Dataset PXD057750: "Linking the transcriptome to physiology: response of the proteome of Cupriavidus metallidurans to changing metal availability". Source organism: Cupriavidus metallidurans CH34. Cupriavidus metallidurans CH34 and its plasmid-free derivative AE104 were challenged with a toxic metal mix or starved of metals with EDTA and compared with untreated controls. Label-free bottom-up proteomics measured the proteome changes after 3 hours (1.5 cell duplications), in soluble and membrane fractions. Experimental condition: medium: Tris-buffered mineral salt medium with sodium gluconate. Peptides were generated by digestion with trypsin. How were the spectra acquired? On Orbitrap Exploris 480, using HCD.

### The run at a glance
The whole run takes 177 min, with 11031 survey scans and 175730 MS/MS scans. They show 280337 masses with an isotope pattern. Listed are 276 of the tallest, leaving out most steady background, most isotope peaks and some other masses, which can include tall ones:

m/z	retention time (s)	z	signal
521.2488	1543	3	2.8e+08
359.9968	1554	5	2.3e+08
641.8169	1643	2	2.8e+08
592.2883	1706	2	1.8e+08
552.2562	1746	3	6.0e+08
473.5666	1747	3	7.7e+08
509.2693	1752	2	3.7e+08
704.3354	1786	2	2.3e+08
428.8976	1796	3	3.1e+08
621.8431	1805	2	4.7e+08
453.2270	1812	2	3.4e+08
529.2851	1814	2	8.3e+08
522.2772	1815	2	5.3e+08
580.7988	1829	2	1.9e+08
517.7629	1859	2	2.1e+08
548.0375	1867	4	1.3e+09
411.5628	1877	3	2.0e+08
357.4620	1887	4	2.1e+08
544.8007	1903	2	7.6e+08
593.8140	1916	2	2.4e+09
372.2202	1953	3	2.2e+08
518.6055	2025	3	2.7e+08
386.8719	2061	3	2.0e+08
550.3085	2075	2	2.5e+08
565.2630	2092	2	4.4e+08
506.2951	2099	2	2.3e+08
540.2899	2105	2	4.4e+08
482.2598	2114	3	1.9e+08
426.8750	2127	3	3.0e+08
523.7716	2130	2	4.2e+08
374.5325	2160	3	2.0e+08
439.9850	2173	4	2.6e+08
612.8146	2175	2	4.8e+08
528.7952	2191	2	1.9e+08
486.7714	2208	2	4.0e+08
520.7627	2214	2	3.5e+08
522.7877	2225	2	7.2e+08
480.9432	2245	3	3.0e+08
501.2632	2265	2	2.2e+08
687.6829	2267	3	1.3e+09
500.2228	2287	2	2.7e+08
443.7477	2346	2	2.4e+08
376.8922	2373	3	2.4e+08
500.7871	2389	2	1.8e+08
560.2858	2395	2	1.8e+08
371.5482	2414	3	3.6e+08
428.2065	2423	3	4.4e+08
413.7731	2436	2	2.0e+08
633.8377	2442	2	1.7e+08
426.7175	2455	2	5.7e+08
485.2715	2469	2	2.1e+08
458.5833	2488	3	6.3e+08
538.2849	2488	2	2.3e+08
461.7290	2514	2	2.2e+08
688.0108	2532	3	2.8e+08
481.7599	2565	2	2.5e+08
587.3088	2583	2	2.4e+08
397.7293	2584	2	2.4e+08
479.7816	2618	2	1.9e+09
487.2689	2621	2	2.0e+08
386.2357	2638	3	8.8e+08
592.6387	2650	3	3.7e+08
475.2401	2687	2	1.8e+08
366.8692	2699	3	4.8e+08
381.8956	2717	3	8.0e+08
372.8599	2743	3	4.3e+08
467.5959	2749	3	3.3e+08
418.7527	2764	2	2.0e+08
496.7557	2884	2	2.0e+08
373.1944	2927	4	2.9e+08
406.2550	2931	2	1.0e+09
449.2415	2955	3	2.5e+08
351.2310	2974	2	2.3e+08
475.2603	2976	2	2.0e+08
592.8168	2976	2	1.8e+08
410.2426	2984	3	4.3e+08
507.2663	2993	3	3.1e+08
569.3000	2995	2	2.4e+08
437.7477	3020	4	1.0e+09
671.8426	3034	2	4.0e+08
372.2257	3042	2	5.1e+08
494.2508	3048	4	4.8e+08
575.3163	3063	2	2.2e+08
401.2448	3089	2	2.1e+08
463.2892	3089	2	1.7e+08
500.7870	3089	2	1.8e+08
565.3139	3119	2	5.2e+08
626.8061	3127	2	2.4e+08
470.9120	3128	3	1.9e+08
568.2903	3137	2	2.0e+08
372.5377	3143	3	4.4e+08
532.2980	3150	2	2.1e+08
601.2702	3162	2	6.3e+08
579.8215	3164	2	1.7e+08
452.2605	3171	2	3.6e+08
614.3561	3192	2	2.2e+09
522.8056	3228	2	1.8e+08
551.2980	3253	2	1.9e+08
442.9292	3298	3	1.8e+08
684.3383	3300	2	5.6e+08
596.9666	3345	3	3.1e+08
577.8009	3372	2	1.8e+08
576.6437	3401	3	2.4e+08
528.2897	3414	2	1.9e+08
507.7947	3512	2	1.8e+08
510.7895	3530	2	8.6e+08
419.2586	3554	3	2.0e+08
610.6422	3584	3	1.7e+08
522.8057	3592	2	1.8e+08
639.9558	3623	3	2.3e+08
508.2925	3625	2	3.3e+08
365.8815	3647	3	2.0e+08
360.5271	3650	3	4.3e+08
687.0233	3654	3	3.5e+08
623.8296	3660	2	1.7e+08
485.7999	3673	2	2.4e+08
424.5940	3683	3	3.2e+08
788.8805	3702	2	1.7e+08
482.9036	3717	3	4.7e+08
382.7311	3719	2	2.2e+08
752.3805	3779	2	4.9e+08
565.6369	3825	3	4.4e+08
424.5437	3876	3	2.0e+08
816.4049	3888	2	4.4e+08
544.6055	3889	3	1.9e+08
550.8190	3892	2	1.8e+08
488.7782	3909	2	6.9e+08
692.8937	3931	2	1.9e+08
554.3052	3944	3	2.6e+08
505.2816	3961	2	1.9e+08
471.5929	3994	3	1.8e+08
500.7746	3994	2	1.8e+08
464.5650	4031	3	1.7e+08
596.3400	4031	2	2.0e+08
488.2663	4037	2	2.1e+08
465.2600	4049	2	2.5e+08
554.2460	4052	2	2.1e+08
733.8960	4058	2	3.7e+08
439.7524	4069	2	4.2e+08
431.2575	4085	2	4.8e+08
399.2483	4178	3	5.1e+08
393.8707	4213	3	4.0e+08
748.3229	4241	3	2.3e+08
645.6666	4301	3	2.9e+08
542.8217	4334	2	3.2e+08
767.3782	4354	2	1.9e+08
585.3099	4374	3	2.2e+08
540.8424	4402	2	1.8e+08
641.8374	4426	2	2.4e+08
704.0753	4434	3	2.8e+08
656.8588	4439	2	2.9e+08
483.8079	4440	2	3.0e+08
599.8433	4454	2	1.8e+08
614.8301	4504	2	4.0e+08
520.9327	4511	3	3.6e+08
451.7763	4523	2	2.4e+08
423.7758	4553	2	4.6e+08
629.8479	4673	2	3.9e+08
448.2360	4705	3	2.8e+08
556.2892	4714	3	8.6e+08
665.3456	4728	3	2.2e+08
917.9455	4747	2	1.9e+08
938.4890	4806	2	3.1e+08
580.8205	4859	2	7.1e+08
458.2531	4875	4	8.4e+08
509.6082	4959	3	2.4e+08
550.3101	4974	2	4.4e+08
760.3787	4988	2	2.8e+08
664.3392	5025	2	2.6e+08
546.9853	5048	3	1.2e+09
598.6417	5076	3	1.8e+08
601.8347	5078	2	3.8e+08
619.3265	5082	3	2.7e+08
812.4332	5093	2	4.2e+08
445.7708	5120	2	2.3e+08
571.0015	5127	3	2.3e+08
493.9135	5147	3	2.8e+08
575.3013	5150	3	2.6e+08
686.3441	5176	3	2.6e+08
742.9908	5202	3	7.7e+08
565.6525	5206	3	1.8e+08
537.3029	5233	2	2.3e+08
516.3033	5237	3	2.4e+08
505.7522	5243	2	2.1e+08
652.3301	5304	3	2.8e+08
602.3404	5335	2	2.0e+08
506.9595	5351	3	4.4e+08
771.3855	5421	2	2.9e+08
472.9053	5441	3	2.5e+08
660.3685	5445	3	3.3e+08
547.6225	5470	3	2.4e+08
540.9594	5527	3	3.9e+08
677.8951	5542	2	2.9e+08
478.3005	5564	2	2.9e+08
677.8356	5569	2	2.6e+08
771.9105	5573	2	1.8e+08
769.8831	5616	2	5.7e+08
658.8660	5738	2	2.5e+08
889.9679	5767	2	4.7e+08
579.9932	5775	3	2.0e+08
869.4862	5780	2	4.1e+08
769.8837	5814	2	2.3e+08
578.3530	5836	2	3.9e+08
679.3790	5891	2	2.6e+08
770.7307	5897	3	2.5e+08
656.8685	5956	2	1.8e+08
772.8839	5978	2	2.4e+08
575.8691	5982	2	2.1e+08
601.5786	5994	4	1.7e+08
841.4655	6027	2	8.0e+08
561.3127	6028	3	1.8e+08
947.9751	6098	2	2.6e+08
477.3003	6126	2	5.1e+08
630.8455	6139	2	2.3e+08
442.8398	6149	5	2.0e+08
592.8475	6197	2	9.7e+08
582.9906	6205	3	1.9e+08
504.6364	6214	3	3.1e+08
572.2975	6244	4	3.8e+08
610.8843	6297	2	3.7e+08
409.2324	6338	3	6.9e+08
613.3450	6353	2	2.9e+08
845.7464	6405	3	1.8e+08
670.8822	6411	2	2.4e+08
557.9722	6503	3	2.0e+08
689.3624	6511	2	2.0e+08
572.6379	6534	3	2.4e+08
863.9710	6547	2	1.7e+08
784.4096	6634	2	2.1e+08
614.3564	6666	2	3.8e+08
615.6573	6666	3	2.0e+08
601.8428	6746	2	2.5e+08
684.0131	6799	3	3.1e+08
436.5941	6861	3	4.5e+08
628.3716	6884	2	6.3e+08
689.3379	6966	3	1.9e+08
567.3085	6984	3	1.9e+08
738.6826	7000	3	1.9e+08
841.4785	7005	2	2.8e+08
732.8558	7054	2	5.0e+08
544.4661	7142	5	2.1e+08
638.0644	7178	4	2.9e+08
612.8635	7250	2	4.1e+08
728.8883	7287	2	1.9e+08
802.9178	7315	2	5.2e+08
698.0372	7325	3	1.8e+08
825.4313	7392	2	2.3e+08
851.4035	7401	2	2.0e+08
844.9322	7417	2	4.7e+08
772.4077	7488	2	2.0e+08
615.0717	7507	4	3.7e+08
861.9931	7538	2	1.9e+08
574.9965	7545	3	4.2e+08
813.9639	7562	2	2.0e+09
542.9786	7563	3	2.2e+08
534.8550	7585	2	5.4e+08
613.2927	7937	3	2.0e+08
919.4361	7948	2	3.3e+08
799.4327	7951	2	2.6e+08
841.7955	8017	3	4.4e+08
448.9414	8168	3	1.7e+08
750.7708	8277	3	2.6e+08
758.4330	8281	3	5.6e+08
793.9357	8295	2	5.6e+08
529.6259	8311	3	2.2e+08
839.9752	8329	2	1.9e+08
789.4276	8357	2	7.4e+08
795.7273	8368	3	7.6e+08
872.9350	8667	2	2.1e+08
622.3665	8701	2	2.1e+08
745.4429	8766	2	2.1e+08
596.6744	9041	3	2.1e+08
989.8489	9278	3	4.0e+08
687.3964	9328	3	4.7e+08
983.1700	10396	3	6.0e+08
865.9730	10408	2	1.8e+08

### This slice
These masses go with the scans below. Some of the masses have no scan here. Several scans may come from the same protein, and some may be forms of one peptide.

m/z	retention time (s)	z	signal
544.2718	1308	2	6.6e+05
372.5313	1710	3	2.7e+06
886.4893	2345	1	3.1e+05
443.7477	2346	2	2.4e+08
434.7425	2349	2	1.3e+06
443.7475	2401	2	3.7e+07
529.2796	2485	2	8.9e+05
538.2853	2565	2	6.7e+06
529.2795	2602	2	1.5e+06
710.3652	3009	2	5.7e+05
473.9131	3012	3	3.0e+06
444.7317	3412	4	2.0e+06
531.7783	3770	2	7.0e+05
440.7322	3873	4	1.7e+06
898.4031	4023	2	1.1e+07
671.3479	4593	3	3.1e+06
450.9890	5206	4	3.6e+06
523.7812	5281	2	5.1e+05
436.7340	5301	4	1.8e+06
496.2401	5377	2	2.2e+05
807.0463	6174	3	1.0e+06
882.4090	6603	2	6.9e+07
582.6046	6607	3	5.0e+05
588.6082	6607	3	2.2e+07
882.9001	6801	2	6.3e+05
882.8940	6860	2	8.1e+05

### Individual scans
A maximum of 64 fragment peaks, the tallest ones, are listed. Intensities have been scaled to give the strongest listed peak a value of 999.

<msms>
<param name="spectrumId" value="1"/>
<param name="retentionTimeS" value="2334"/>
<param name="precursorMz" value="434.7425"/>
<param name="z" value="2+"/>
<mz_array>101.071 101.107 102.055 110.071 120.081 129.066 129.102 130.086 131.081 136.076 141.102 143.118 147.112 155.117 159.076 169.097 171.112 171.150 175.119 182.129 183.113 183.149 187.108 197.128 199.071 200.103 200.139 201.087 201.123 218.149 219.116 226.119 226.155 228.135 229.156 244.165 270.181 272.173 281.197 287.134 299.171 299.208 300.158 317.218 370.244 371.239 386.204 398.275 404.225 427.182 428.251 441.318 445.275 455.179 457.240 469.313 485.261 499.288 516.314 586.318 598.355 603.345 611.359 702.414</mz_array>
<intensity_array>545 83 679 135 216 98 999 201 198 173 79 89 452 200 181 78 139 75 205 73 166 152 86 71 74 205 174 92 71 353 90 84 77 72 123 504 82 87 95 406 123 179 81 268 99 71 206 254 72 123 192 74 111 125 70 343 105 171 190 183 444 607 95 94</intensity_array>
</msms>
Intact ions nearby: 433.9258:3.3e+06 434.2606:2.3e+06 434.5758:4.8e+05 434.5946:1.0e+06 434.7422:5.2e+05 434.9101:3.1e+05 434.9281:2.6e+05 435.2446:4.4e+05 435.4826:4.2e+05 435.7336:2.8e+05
First choice: VSELD(-h2o)VPK (long shot, 25%) or VSE(-h2o)LDVPK (long shot, 10%) or something unlisted (likely, 65%)
Protein: Trigger factor (tig, Q1LM61), if the peptide is right
Annotated peaks for the first candidate: y1 (147.112) | y2 (244.165) | b2 (187.108) | y1-H2O (129.102) | y1-NH3 (130.086) | y2-H2O (226.155) | b2-H2O (169.097) | K immonium (101.107) | E immonium (102.055)

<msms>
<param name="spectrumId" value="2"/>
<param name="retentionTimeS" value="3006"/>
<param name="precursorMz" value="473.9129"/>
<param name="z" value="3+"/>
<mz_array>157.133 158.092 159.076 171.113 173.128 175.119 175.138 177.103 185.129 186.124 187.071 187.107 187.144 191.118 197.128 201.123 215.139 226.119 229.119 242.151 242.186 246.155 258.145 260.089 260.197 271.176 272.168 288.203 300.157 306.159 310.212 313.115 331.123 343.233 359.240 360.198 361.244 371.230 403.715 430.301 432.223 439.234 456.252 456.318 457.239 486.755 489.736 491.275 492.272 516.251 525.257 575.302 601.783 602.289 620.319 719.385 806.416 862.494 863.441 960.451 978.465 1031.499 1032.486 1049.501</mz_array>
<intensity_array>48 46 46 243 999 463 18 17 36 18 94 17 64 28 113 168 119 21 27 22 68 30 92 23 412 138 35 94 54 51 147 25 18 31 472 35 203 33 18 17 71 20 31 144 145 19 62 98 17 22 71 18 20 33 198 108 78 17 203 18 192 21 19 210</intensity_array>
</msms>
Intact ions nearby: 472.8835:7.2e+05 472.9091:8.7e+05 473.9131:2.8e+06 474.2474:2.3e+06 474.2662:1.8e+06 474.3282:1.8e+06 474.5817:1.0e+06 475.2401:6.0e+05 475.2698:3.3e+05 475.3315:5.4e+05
First choice: SLGIADGSVEK(cam)MR (very likely, 90%)
Protein: Trigger factor (tig, Q1LM61)
Annotated peaks: y1 (175.119) | y2 (306.159) | y3 (491.275) | y4 (620.319) | y5 (719.385) | y5++ (360.198) | y6 (806.416) | y6++ (403.715) | y7 (863.441) | y7++ (432.223) | y8 (978.465) | y8++ (489.736) | y9 (1049.501) | y9++ (525.257) | b2 (201.123) | b3 (258.145) | b4 (371.230) | y1-NH3 (158.092) | y8-H2O (960.451) | y9-H2O (1031.499) | y9-NH3 (1032.486) | y9-H2O++ (516.251) | a2 (173.128) | a4 (343.233) | int(IA-CO) (157.133) | int(AD-CO) (159.076) | int(LG) (171.113) | int(IA) (185.129) | int(AD) (187.071) | int(SV) (187.107) | int(VE) (229.119) | int(GIA) (242.151) | int(DGS) (260.089) | int(IAD) (300.157) | int(ADGS) (331.123)

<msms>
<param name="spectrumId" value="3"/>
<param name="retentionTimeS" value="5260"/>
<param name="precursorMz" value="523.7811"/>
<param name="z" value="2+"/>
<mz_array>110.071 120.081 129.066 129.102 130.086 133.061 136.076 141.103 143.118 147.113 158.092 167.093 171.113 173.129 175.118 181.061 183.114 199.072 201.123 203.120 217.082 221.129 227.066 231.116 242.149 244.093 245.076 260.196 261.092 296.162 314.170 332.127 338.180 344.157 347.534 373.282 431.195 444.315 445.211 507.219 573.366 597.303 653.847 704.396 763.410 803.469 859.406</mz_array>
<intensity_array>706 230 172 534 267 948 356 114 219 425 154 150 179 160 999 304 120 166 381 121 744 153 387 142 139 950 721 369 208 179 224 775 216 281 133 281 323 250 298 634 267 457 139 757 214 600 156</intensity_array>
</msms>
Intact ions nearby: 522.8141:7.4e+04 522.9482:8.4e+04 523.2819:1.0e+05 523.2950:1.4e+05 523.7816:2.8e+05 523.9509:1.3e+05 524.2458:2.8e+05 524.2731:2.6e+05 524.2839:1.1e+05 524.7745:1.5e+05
First choice: DQVMEALLK (near certain, 99%)
Protein: Trigger factor (tig, Q1LM61)
Annotated peaks: y1 (147.113) | y2 (260.196) | y3 (373.282) | y4 (444.315) | y5 (573.366) | y6 (704.396) | y7 (803.469) | b2 (244.093) | y1-H2O (129.102) | y1-NH3 (130.086) | b2-NH3 (227.066) | int(EAL-H2O) (296.162) | int(EAL) (314.170) | int(MEA) (332.127) | int(VMEA) (431.195) | int(MEAL) (445.211)

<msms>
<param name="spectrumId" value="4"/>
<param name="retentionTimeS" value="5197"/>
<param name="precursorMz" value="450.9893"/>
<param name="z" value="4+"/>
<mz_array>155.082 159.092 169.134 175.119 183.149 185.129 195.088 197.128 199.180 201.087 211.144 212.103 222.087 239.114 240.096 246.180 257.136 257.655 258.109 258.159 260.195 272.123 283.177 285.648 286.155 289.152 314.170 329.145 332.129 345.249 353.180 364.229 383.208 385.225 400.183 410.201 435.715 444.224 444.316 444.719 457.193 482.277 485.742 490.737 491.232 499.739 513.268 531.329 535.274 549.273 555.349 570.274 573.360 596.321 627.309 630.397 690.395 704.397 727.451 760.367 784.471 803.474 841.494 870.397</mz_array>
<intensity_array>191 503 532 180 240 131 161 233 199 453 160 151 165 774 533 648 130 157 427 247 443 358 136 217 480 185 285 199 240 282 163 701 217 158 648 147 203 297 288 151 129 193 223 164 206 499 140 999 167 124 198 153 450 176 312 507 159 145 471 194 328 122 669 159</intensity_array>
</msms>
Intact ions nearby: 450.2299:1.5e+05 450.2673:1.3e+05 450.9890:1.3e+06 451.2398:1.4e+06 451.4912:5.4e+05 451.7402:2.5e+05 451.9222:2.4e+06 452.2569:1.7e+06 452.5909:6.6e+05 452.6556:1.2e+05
Relative to scan 3, the neutral mass is about 754.38 Da heavier. Shared peaks include scan 3's y2, y4, y5, y6 and y7.
First choice: THSMLK(cam)DQVMEALLK (likely, 70%) or something unlisted (long shot, 30%)
Protein: Trigger factor (tig, Q1LM61), if the peptide is right
Annotated peaks: y2 (260.195) | y4 (444.316) | y5 (573.360) | y6 (704.397) | y7 (803.474) | b2 (239.114) | b4 (457.193) | b5 (570.274) | b7 (870.397) | b7++ (435.715) | b8++ (499.739) | b9++ (549.273) | b10+++ (410.201) | y5-H2O (555.349) | b8-H2O++ (490.737) | b8-NH3++ (491.232) | int(EAL) (314.170) | int(MEA) (332.129)

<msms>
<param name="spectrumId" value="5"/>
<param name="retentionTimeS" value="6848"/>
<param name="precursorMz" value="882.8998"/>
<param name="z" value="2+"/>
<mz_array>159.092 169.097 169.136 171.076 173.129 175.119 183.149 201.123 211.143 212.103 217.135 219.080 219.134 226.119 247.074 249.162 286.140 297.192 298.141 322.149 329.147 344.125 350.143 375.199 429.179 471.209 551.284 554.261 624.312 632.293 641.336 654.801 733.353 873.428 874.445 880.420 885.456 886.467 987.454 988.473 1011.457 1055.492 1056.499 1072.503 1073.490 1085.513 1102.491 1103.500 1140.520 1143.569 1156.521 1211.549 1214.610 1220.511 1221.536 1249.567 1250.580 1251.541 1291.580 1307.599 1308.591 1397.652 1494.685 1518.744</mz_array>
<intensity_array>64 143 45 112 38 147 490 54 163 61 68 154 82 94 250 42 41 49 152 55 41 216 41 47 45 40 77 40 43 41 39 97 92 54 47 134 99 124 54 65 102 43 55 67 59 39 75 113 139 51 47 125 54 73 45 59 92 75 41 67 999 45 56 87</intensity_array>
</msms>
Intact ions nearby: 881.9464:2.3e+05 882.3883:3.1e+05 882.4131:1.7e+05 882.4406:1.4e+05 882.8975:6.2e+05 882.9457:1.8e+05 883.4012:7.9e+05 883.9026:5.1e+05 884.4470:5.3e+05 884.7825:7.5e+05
First choice: DMPIPAEMFTQQ(deam)AER (toss-up, 55%) or DMPIPAEMFTQ(deam)QAER (toss-up, 45%)
Protein: Trigger factor (tig, Q1LM61)
Annotated peaks for the first candidate: y1 (175.119) | y3 (375.199) | y5 (632.293) | y6 (733.353) | y7 (880.420) | y8 (1011.457) | y9 (1140.520) | y10 (1211.549) | y11 (1308.591) | y11++ (654.801) | y13 (1518.744) | b2 (247.074) | b3 (344.125) | b5 (554.261) | y11-NH3 (1291.580) | a2 (219.080) | int(PA) (169.097) | int(PI-CO) (183.149) | int(PI) (211.143) | int(PAE) (298.141) | int(QQ(deam)A) (329.147) | int(PAEM) (429.179)

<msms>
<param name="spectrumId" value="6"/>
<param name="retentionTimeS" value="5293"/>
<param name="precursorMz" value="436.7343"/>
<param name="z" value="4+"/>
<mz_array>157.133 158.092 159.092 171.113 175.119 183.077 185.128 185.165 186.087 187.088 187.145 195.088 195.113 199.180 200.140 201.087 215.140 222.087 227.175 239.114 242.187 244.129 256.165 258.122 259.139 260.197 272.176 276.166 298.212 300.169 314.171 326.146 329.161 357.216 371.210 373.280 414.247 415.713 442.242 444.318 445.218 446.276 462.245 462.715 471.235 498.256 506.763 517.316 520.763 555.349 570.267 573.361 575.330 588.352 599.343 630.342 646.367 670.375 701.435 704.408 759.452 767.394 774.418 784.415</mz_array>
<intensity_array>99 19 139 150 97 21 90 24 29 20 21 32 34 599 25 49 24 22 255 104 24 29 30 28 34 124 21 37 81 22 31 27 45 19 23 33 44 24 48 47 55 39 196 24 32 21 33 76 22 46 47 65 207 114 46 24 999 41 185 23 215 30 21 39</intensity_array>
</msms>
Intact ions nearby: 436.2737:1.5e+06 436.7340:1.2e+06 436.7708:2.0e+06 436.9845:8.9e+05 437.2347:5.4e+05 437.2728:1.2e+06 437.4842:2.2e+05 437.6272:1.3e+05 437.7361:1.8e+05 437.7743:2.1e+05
Relative to scan 3, the neutral mass is about 697.36 Da heavier. The peaks in common include scan 3's y2, y3, y4, y5 and y6.
First choice: THSMLKDQVMEALLK (very likely, 90%)
Protein: Trigger factor (tig, Q1LM61)
Annotated peaks: y2 (260.197) | y3 (373.280) | y3++ (187.145) | y4 (444.318) | y5 (573.361) | y6 (704.408) | b2 (239.114) | b3 (326.146) | b5 (570.267) | b9++ (520.763) | y2-H2O (242.187) | y5-H2O (555.349) | b8-NH3++ (462.715)

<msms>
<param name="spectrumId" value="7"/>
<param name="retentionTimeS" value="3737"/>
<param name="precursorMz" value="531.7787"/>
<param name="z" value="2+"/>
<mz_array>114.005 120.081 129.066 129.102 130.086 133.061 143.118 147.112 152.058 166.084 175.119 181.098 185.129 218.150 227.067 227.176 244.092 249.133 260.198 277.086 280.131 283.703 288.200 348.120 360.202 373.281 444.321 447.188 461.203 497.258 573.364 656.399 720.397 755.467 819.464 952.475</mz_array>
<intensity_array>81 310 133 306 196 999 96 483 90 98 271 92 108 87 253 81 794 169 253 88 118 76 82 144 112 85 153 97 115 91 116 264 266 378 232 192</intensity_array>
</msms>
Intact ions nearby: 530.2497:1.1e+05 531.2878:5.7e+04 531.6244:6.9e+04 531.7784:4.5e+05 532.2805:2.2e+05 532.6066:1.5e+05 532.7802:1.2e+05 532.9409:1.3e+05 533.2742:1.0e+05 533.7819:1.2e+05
Against scan 3, this peptide measures about 16.00 Da heavier. The peaks in common include that scan's b2, y1, y2, y3, y4 and y5. Moved by the same mass: scan 3's y6 to 720.397, y7 to 819.464.
First choice: DQVM(ox)EALLK (near certain, 99%)
Protein: Trigger factor (tig, Q1LM61)
Annotated peaks: y1 (147.112) | y2 (260.198) | y3 (373.281) | y4 (444.321) | y5 (573.364) | y6 (720.397) | y7 (819.464) | b2 (244.092) | y1-H2O (129.102) | y1-NH3 (130.086) | y6-CH4SO (656.399) | y7-CH4SO (755.467) | b2-NH3 (227.067) | int(M(ox)EA) (348.120) | int(VM(ox)EA) (447.188)

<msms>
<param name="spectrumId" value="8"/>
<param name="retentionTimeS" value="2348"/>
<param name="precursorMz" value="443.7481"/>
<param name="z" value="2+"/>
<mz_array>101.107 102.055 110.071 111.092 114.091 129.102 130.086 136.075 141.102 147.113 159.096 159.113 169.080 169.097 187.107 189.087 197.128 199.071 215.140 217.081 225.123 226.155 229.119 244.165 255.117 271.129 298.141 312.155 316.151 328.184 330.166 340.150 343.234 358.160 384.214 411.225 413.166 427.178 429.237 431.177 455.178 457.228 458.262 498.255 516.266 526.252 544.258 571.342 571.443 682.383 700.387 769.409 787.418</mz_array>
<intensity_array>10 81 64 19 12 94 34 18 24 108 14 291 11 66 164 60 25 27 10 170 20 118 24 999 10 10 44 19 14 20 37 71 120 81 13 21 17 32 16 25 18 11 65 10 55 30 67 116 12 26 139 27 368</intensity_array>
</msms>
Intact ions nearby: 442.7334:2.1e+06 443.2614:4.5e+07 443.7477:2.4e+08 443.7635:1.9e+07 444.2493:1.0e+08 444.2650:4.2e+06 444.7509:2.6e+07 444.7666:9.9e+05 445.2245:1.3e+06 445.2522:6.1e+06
First choice: VSELDVPK (near certain, 99%)
Protein: Trigger factor (tig, Q1LM61)
Annotated peaks: y1 (147.113) | y2 (244.165) | y3 (343.234) | y4 (458.262) | y5 (571.342) | y6 (700.387) | y7 (787.418) | b2 (187.107) | b3 (316.151) | b4 (429.237) | b5 (544.258) | y1-H2O (129.102) | y1-NH3 (130.086) | y2-H2O (226.155) | y6-H2O (682.383) | y7-H2O (769.409) | b2-H2O (169.097) | b3-H2O (298.141) | b4-H2O (411.225) | b5-H2O (526.252) | a2 (159.113) | a5 (516.266) | int(SE-CO) (189.087) | int(VP) (197.128) | int(SE-H2O) (199.071) | int(SE) (217.081) | int(LD) (229.119) | int(DVP) (312.155) | int(LDV) (328.184) | int(SEL) (330.166) | int(ELD-H2O) (340.150) | int(ELD) (358.160) | int(ELDV) (457.228) | K immonium (101.107) | E immonium (102.055)

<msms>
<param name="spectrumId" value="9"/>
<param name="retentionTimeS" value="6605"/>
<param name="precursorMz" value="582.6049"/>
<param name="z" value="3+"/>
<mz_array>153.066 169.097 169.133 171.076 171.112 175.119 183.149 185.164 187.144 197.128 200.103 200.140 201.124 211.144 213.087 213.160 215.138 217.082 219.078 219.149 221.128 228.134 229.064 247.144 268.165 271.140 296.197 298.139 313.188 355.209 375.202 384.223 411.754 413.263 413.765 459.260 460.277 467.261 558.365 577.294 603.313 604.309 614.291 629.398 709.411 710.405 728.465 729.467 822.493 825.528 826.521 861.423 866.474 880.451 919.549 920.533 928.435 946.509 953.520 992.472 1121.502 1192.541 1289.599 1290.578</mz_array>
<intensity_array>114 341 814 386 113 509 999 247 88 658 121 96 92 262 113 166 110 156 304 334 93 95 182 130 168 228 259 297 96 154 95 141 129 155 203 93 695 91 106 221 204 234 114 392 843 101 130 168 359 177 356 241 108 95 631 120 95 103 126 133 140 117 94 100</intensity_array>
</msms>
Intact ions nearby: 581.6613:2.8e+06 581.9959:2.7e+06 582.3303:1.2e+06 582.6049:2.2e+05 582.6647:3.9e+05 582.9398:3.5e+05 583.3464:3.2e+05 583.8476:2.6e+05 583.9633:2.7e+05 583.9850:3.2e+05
First choice: DMPIPAEMFT(-h2o)QQAER (toss-up, 40%) or something unlisted (toss-up, 60%)
Protein: Trigger factor (tig, Q1LM61), if the peptide is right
Annotated peaks: y1 (175.119) | y3 (375.202) | y7 (861.423) | y8 (992.472) | y9 (1121.502) | y10 (1192.541) | y11 (1289.599) | y5-NH3 (614.291) | b2-H2O (229.064) | a2 (219.078)

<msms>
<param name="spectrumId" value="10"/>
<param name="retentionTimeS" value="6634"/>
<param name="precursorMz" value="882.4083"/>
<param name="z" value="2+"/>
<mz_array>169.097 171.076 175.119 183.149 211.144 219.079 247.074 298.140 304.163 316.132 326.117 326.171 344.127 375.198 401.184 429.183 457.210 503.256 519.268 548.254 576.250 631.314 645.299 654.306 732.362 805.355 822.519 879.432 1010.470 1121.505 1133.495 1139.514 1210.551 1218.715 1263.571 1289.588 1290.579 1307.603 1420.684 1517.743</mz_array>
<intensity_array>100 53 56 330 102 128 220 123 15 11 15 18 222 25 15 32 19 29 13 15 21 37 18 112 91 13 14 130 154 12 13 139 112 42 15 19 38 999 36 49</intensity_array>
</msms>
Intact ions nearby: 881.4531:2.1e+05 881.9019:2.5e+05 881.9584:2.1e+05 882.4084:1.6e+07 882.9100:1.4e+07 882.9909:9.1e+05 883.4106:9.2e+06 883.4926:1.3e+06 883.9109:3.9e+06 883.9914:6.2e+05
First choice: DMPIPAEMFTQQAER (near certain, 99%)
Protein: Trigger factor (tig, Q1LM61)
Annotated peaks: y1 (175.119) | y2 (304.163) | y3 (375.198) | y4 (503.256) | y5 (631.314) | y6 (732.362) | y7 (879.432) | y8 (1010.470) | y9 (1139.514) | y10 (1210.551) | y11 (1307.603) | y11++ (654.306) | y12 (1420.684) | y13 (1517.743) | b2 (247.074) | b3 (344.127) | b4 (457.210) | b10 (1133.495) | y9-H2O (1121.505) | y11-H2O (1289.588) | y11-NH3 (1290.579) | y11-H2O++ (645.299) | b3-H2O (326.117) | a2 (219.079) | a3 (316.132) | int(PA) (169.097) | int(PI-CO) (183.149) | int(PI) (211.144) | int(PAE) (298.140) | int(PAEMF) (576.250)

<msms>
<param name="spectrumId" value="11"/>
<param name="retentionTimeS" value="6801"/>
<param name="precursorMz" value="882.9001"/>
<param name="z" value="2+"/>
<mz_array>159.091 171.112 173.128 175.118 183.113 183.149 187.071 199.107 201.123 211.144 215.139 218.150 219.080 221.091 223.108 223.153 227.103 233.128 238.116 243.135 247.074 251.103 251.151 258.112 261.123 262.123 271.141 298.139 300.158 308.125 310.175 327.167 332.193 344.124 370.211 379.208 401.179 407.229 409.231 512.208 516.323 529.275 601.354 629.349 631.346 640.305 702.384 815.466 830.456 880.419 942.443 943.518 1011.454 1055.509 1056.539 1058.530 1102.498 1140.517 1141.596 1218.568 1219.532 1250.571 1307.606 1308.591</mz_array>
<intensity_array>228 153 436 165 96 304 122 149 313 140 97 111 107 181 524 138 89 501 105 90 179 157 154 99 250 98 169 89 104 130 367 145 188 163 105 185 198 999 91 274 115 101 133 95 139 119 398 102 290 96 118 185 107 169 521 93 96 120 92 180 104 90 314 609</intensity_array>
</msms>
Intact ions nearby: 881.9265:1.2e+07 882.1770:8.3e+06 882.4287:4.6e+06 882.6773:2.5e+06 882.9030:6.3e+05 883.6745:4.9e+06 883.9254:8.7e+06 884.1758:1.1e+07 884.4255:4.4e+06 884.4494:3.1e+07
First choice: DMPIPAEMFTQ(deam)QAER (toss-up, 40%) or DMPIPAEMFTQQ(deam)AER (long shot, 35%) or something unlisted (long shot, 25%)
Protein: Trigger factor (tig, Q1LM61), if the peptide is right
Annotated peaks for the first candidate: y1 (175.118) | y7 (880.419) | y8 (1011.454) | y9 (1140.517) | y11 (1308.591) | b2 (247.074) | b3 (344.124) | a2 (219.080)

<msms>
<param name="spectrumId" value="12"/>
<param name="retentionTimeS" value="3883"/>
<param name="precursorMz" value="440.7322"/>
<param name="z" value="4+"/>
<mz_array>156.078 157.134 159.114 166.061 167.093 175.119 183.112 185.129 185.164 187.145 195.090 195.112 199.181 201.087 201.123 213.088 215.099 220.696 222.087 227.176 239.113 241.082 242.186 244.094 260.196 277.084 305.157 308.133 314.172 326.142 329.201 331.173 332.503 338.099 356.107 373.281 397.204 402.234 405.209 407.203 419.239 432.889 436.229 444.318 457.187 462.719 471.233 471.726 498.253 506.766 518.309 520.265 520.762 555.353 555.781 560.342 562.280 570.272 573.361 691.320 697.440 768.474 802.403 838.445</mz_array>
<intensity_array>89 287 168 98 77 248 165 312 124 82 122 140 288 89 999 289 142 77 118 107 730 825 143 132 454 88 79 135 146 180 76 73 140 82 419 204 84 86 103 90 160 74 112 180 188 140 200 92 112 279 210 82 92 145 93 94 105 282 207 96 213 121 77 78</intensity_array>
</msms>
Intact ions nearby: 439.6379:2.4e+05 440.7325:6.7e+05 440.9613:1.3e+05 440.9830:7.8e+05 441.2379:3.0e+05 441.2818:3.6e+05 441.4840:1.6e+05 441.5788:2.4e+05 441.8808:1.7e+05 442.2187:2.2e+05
Against scan 6, the neutral mass is about 15.99 Da heavier. Recurring here: that scan's b3, b5, b9++, y2, y3, y3++, y4 and y5.
First choice: THSMLKDQVM(ox)EALLK (near certain, 99%)
Protein: Trigger factor (tig, Q1LM61)
Annotated peaks: y2 (260.196) | y3 (373.281) | y3++ (187.145) | y4 (444.318) | y5 (573.361) | b2 (239.113) | b3 (326.142) | b4 (457.187) | b5 (570.272) | b7++ (407.203) | b8++ (471.233) | b9++ (520.762) | y2-H2O (242.186) | y5-H2O (555.353) | b3-H2O (308.133) | b8-NH3++ (462.719) | precursor-H2O++++ (436.229) | int(EAL) (314.172)

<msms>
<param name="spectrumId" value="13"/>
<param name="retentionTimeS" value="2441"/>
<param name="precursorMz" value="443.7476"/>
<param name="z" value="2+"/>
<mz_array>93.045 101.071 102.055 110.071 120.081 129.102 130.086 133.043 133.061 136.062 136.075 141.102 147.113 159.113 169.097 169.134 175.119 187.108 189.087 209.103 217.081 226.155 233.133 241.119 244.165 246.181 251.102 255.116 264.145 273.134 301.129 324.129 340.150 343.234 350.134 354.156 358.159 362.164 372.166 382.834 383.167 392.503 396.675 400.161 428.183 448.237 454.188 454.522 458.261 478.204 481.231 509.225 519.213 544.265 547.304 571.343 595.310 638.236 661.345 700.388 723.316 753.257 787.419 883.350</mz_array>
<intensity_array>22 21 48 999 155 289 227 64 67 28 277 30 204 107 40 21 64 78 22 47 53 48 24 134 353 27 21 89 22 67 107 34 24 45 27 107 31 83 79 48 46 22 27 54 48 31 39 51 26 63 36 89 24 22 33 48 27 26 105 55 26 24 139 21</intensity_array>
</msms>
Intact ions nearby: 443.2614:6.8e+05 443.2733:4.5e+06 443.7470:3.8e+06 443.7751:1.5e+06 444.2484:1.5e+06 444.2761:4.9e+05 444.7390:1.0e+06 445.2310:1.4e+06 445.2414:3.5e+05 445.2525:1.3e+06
Same precursor as scan 8, but 2 min later. Shared peaks include that scan's b5, y1, y2, y3, y4, y5, y6 and y7.
First choice: VSELDVPK (near certain, 99%)
Protein: Trigger factor (tig, Q1LM61)
Annotated peaks: y1 (147.113) | y2 (244.165) | y3 (343.234) | y4 (458.261) | y5 (571.343) | y6 (700.388) | y7 (787.419) | b2 (187.108) | b5 (544.265) | y1-H2O (129.102) | y1-NH3 (130.086) | y2-H2O (226.155) | b2-H2O (169.097) | a2 (159.113) | int(ELD-H2O) (340.150) | int(ELD) (358.159) | E immonium (102.055)

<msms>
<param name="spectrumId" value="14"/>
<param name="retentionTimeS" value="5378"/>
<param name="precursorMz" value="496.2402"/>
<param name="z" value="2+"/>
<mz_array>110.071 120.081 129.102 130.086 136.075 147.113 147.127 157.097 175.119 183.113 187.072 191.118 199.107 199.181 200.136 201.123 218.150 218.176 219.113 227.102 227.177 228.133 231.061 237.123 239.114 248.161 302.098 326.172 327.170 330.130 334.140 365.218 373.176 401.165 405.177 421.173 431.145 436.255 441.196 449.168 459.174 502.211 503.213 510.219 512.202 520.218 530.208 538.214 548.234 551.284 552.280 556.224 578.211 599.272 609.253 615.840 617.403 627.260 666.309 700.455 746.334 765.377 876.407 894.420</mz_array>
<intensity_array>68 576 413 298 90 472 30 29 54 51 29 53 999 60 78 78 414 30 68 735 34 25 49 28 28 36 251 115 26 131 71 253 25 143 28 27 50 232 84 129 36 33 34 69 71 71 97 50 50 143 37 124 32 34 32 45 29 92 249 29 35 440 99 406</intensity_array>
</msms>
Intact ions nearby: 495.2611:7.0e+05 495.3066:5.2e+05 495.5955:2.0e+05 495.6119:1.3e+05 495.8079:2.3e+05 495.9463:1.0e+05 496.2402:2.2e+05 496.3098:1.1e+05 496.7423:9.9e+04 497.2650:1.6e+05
First choice: PEVDDAFAK (near certain, 99%)
Protein: Trigger factor (tig, Q1LM61)
Annotated peaks: y1 (147.113) | y2 (218.150) | y3 (365.218) | y4 (436.255) | y5 (551.284) | y6 (666.309) | y7 (765.377) | y8 (894.420) | b2 (227.102) | b3 (326.172) | b4 (441.196) | b5 (556.224) | b6 (627.260) | y1-H2O (129.102) | y1-NH3 (130.086) | y2-NH3 (201.123) | y8-H2O (876.407) | b5-H2O (538.214) | b6-H2O (609.253) | a2 (199.107) | int(DA) (187.072) | int(AF-CO) (191.118) | int(AF) (219.113) | int(DD) (231.061) | int(DDA) (302.098) | int(VDD) (330.130) | int(DAF) (334.140) | int(VDDA) (401.165) | int(DAFA) (405.177) | int(DDAF) (449.168) | int(EVDD) (459.174) | F immonium (120.081)

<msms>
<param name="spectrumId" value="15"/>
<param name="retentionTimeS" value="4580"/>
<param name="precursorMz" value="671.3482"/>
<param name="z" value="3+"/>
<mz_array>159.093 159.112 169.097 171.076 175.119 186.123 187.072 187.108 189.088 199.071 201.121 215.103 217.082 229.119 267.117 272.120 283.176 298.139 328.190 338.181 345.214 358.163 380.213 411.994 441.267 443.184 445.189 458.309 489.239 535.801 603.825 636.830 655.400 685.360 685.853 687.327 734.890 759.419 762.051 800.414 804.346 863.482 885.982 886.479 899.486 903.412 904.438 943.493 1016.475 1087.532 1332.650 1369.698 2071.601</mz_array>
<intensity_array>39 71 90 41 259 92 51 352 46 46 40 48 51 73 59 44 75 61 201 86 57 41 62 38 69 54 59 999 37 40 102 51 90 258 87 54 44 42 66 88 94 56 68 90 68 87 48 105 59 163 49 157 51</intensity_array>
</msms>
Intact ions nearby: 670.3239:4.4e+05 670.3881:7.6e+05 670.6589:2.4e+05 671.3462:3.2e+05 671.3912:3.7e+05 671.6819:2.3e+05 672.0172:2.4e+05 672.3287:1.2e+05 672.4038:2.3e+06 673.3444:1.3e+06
First choice: VSELDVPK(cam)ALVEQDQER (very likely, 90%)
Protein: Trigger factor (tig, Q1LM61)
Annotated peaks: y1 (175.119) | y6 (804.346) | y7 (903.412) | y9 (1087.532) | y10++ (636.830) | y11 (1369.698) | y11++ (685.360) | y12++ (734.890) | b2 (187.108) | b2-H2O (169.097) | b3-H2O (298.139) | a2 (159.112) | int(ELD) (358.163) | int(SELD) (445.189)

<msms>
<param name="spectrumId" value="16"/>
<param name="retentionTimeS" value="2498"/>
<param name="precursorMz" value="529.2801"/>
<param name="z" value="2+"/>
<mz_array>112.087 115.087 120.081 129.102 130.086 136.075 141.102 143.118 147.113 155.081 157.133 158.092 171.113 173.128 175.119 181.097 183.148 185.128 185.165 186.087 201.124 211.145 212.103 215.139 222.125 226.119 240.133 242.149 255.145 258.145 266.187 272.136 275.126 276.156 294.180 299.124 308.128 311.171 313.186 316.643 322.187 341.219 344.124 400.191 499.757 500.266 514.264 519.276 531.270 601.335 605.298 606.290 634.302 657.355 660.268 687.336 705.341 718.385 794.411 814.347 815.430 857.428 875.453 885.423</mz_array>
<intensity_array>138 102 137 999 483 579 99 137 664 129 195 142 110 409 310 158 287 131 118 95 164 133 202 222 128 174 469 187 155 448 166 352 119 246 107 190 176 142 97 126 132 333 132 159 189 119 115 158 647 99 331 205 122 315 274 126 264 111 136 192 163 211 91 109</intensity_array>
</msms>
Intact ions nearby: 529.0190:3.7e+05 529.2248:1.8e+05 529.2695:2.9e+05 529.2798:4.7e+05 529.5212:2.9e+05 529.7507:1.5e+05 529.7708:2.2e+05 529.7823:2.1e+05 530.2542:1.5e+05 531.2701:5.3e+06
First choice: S(-h2o)LGIADGSVEK (toss-up, 60%) or something unlisted (toss-up, 40%)
Protein: Trigger factor (tig, Q1LM61), if the peptide is right
Annotated peaks: y1 (147.113) | y2 (276.156) | y5 (519.276) | y6 (634.302) | y7 (705.341) | y9 (875.453) | b3 (240.133) | y1-H2O (129.102) | y1-NH3 (130.086) | y2-H2O (258.145) | y7-H2O (687.336) | y9-H2O (857.428) | b3-H2O (222.125) | int(GIA) (242.149)

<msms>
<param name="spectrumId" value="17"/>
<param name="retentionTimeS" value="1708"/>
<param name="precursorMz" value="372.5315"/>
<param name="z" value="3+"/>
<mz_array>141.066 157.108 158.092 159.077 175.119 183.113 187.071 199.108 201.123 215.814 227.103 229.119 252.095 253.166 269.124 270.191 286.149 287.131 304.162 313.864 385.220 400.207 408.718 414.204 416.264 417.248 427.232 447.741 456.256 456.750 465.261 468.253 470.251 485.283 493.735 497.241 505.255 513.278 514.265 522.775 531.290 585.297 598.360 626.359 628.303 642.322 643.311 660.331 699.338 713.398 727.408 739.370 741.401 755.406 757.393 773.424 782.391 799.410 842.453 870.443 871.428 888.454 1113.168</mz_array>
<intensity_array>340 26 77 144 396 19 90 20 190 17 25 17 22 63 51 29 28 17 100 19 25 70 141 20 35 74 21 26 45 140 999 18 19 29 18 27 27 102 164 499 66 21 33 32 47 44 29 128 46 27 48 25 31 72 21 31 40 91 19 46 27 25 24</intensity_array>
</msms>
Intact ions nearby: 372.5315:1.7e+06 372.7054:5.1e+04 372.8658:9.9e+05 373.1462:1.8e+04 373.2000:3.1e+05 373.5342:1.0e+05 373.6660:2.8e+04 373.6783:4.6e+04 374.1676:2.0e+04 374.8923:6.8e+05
First choice: ADIRENLER (near certain, 99%)
Protein: Trigger factor (tig, Q1LM61)
Annotated peaks: y1 (175.119) | y2 (304.162) | y3 (417.248) | y4 (531.290) | y5 (660.331) | y6++ (408.718) | y7++ (465.261) | y8++ (522.775) | b2 (187.071) | b4 (456.256) | b5 (585.297) | b6 (699.338) | y1-H2O (157.108) | y1-NH3 (158.092) | y2-H2O (286.149) | y2-NH3 (287.131) | y4-H2O (513.278) | y4-NH3 (514.265) | y5-H2O (642.322) | y5-NH3 (643.311) | y6-NH3 (799.410) | y6-NH3++ (400.207) | y7-NH3++ (456.750) | a2 (159.077) | int(DI-CO) (201.123) | int(DI) (229.119) | int(IR) (270.191) | int(DIR) (385.220)

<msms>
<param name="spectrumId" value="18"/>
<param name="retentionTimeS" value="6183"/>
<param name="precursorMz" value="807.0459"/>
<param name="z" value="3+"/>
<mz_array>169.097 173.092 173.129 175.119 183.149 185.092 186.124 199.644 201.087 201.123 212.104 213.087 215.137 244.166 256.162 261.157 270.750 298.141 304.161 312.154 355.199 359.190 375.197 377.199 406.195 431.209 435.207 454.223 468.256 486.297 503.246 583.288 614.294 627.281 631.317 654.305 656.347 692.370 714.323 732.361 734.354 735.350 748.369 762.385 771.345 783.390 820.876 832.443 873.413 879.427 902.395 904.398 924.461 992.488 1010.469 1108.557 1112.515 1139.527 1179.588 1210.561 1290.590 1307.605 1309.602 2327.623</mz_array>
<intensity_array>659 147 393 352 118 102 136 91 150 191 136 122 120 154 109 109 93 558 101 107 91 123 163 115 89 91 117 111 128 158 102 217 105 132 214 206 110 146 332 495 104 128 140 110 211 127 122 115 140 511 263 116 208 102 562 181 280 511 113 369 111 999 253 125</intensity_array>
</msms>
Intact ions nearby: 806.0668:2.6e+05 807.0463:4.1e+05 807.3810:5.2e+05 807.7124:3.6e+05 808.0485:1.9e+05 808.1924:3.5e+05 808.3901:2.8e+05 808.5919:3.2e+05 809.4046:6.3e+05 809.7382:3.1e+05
First choice: GMPNAK(cam)DMPIPAEMFTQQAER (toss-up, 45%) or (cam)-GMPNAKDMPIPAEMFTQQAER (long shot, 20%) or something unlisted (long shot, 35%)
Protein: Trigger factor (tig, Q1LM61), if the peptide is right
Annotated peaks for the first candidate: y1 (175.119) | y2 (304.161) | y3 (375.197) | y5 (631.317) | y6 (732.361) | y7 (879.427) | y8 (1010.469) | y9 (1139.527) | y10 (1210.561) | y11 (1307.605) | y11++ (654.305) | b7 (771.345) | b8 (902.395) | b10 (1112.515) | y5-NH3 (614.294) | y7-H2O++ (431.209) | y11-NH3 (1290.590) | y15-H2O++ (873.413) | int(PA) (169.097) | int(AE-CO) (173.092) | int(AE) (201.087) | int(PN) (212.104) | int(PAE) (298.141) | int(PNAK(cam)) (468.256) | int(PNAK(cam)DM) (714.323)

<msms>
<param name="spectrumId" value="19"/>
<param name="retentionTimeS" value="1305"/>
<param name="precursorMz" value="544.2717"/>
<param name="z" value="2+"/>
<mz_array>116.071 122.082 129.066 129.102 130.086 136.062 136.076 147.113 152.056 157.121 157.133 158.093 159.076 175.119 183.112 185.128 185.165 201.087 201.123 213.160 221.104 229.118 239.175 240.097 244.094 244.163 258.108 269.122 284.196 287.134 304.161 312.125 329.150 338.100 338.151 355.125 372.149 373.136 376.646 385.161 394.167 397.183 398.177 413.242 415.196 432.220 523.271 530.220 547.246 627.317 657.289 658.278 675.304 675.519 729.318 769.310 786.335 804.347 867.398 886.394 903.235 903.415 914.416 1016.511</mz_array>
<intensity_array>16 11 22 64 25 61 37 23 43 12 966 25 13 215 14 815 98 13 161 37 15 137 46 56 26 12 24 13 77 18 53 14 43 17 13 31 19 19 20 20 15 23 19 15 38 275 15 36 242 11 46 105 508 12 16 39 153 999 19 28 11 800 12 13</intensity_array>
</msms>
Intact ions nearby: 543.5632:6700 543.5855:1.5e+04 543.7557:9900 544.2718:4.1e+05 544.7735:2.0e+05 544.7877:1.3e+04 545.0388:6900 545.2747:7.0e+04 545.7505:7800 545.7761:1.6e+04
Compared with scan 15, the neutral mass is about 924.49 Da lighter. The peaks in common include that scan's y1, y6 and y7.
First choice: ALVEQDQER (near certain, 99%)
Protein: Trigger factor (tig, Q1LM61)
Annotated peaks: y1 (175.119) | y2 (304.161) | y3 (432.220) | y4 (547.246) | y5 (675.304) | y6 (804.347) | y7 (903.415) | b2 (185.128) | b3 (284.196) | b4 (413.242) | y1-NH3 (158.093) | y2-NH3 (287.134) | y3-NH3 (415.196) | y4-NH3 (530.220) | y5-H2O (657.289) | y5-NH3 (658.278) | y5-H2O++ (329.150) | y6-H2O (786.335) | y6-NH3++ (394.167) | y7-NH3 (886.394) | a2 (157.133) | int(LV-CO) (185.165) | int(VE-CO) (201.123) | int(LV) (213.160) | int(VE) (229.118) | int(EQ-H2O) (240.097) | int(QD) (244.094) | int(EQ) (258.108) | int(EQD-H2O) (355.125) | int(QDQ) (372.149) | int(EQD) (373.136)

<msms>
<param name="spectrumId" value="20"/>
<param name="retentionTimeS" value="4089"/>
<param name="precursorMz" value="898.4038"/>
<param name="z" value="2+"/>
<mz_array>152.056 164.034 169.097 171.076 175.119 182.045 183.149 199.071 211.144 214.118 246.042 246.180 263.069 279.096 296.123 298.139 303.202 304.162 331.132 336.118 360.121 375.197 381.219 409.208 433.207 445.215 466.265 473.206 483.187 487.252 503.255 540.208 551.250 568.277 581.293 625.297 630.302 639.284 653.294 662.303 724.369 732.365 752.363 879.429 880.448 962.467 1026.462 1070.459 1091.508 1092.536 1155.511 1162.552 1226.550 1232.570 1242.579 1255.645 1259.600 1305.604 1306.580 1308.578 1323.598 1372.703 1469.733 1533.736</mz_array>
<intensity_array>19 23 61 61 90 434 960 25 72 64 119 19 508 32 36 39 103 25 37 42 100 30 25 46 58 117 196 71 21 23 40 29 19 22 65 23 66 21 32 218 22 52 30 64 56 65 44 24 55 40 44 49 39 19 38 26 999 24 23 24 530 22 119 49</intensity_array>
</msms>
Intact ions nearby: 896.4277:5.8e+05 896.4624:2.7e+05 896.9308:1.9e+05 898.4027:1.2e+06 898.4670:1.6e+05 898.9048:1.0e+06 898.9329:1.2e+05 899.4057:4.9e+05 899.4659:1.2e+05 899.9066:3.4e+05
Relative to scan 10, this peptide measures about 31.99 Da heavier. Shared peaks include scan 10's y1, y2, y3, y4, y6 and y7.
First choice: DM(ox)PIPAEM(ox)FTQQAER (near certain, 99%)
Protein: Trigger factor (tig, Q1LM61)
Annotated peaks: y1 (175.119) | y2 (304.162) | y3 (375.197) | y4 (503.255) | y6 (732.365) | y7 (879.429) | y8 (1026.462) | y9 (1155.511) | y10 (1226.550) | y11 (1323.598) | y11++ (662.303) | y13 (1533.736) | b2 (263.069) | b3 (360.121) | b4 (473.206) | y8-CH4SO (962.467) | y9-CH4SO (1091.508) | y10-CH4SO (1162.552) | y11-CH4SO (1259.600) | y11-H2O (1305.604) | y11-NH3 (1306.580) | y11-CH4SO++ (630.302) | y11-H2O++ (653.294) | y13-CH4SO (1469.733) | b2-CH4SO (199.071) | b3-CH4SO (296.123) | b4-CH4SO (409.208) | int(PAE) (298.139)

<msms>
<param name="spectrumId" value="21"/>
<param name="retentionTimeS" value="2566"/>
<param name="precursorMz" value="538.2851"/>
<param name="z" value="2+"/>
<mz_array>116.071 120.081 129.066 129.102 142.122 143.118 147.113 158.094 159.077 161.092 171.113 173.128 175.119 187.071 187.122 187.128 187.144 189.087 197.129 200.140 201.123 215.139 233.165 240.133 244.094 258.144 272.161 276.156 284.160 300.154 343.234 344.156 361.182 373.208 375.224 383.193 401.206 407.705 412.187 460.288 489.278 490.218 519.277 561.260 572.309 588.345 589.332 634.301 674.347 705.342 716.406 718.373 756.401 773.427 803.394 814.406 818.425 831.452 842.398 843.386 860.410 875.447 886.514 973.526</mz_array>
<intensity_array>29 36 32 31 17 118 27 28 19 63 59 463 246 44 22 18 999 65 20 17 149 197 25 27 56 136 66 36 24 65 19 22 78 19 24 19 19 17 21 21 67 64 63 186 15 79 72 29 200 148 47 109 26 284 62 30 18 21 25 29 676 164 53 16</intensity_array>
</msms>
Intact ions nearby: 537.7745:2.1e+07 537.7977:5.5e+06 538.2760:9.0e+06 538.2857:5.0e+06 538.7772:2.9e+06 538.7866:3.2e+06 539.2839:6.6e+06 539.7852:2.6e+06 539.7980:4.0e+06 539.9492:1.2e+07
Against scan 2, the neutral mass is about 344.16 Da lighter. Shared peaks include that scan's b2 and b3. Moved by the same mass: scan 2's y3 to 147.113 (y1 here), y4 to 276.156 (y2 here), y5 to 375.224 (y3 here), y7 to 519.277 (y5 here), y8 to 634.301 (y6 here).
First choice: SLGIADGSVEK (near certain, 99%)
Protein: Trigger factor (tig, Q1LM61)
Annotated peaks: y1 (147.113) | y2 (276.156) | y3 (375.224) | y5 (519.277) | y6 (634.301) | y7 (705.342) | y8 (818.425) | y9 (875.447) | b2 (201.123) | b3 (258.144) | y1-H2O (129.102) | y8-NH3++ (401.206) | b3-H2O (240.133) | a2 (173.128) | int(ADG) (244.094) | int(IAD) (300.154)
Likely co-fragmented peptide: TLGELAEADR/2 at m/z 537.77, with y1 (175.119) | b2 (215.139) | b3 (272.161) | y3 (361.182) | y5 (561.260) | y6 (674.347) | y7 (803.394) | y8 (860.410)

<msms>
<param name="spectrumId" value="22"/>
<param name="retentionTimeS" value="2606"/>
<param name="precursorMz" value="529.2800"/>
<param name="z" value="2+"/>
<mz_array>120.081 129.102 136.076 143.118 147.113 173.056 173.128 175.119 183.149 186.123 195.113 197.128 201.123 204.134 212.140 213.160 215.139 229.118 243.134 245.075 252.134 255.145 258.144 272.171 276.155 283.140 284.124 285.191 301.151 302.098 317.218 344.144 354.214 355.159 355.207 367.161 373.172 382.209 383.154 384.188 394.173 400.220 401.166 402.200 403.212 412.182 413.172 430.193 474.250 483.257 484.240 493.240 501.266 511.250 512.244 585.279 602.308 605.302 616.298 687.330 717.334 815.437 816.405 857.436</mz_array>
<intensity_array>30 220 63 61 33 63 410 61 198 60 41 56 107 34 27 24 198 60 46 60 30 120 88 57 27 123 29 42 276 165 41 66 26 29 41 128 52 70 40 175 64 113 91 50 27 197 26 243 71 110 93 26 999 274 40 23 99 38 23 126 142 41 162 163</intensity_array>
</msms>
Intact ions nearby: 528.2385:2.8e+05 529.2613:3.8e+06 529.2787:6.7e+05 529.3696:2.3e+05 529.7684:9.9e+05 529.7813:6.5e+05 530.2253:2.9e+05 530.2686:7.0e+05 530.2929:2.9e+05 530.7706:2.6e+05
Relative to scan 21, the neutral mass is about 18.01 Da lighter. The peaks in common include that scan's b2, b3, y1 and y2. Shifted by that mass: that scan's y5 to 501.266, y6 to 616.298, y7 to 687.330, y9 to 857.436.
First choice: SLGIADGS(-h2o)VEK (likely, 80%) or something unlisted (long shot, 20%)
Protein: Trigger factor (tig, Q1LM61), if the peptide is right
Annotated peaks: y1 (147.113) | y2 (276.155) | y5 (501.266) | y6 (616.298) | y7 (687.330) | y9 (857.436) | b2 (201.123) | b3 (258.144) | y1-H2O (129.102) | y5-H2O (483.257) | y5-NH3 (484.240) | a2 (173.128) | int(GS(-h2o)VE) (355.159)

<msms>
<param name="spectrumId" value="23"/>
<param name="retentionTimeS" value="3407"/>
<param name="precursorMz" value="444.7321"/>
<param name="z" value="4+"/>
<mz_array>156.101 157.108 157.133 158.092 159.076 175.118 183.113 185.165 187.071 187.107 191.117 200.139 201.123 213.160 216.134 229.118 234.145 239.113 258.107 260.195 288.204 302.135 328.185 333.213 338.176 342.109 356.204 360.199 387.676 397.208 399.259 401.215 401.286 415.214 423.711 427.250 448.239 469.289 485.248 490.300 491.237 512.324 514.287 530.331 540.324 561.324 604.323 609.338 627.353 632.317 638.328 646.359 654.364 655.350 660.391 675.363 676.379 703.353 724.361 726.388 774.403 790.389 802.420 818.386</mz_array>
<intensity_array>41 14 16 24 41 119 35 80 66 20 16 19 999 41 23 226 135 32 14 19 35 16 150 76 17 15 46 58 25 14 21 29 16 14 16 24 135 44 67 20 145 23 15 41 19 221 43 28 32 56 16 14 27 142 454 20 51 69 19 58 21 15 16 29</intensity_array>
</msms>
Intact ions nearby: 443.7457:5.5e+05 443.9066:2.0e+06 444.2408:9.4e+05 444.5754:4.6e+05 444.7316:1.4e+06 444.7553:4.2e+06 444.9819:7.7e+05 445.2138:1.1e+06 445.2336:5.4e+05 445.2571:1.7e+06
First choice: THSM(ox)LKDQVM(ox)EALLK (toss-up, 40%) or something unlisted (toss-up, 60%)
Protein: Trigger factor (tig, Q1LM61), if the peptide is right
Annotated peaks: y2 (260.195) | b2 (239.113)
Likely co-fragmented peptide: RQALADALMNAR/3 at m/z 443.91, with y1 (175.118) | b3 (356.204) | y3 (360.199) | b4 (469.289) | y4 (491.237) | b5 (540.324) | y5 (604.323) | b6 (655.350) | y6 (675.363) | b7 (726.388) | y7 (790.389)

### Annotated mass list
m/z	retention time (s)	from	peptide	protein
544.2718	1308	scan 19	ALVEQDQER	tig
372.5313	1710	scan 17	ADIRENLER	tig
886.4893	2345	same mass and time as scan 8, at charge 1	VSELDVPK	tig
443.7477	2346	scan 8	VSELDVPK	tig
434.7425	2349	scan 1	VSELD(-h2o)VPK (only a guess)	tig, if the peptide is right
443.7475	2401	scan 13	VSELDVPK	tig
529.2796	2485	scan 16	S(-h2o)LGIADGSVEK (uncertain)	tig, if the peptide is right
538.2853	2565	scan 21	SLGIADGSVEK	tig
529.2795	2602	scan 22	SLGIADGS(-h2o)VEK (uncertain)	tig, if the peptide is right
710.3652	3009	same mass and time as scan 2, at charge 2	SLGIADGSVEK(cam)MR	tig
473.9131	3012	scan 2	SLGIADGSVEK(cam)MR	tig
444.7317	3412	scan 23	THSM(ox)LKDQVM(ox)EALLK (only a guess)	tig, if the peptide is right
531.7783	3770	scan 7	DQVM(ox)EALLK	tig
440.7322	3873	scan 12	THSMLKDQVM(ox)EALLK	tig
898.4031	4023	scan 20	DM(ox)PIPAEM(ox)FTQQAER	tig
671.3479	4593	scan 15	VSELDVPK(cam)ALVEQDQER	tig
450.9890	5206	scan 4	THSMLK(cam)DQVMEALLK (uncertain)	tig, if the peptide is right
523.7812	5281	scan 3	DQVMEALLK	tig
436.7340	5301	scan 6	THSMLKDQVMEALLK	tig
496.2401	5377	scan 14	PEVDDAFAK	tig
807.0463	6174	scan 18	GMPNAK(cam)DMPIPAEMFTQQAER (only a guess)	tig, if the peptide is right
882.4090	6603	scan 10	DMPIPAEMFTQQAER	tig
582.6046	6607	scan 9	DMPIPAEMFT(-h2o)QQAER (only a guess)	tig, if the peptide is right
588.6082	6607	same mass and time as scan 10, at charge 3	DMPIPAEMFTQQAER	tig
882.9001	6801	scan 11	DMPIPAEMFTQ(deam)QAER (only a guess)	tig, if the peptide is right
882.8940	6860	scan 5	DMPIPAEMFTQQ(deam)AER (site uncertain)	tig

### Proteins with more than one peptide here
- Scans 2, 3, 5, 6, 7, 8, 10, 12, 13, 14, 15, 17, 19, 20 and 21: 10 peptides of Trigger factor (tig, Q1LM61). These scans cover residues 258-288, 294-325 and 344-358 of its 449 residues. Scans 1, 4, 9, 11, 16, 18, 22 and 23 may belong here too.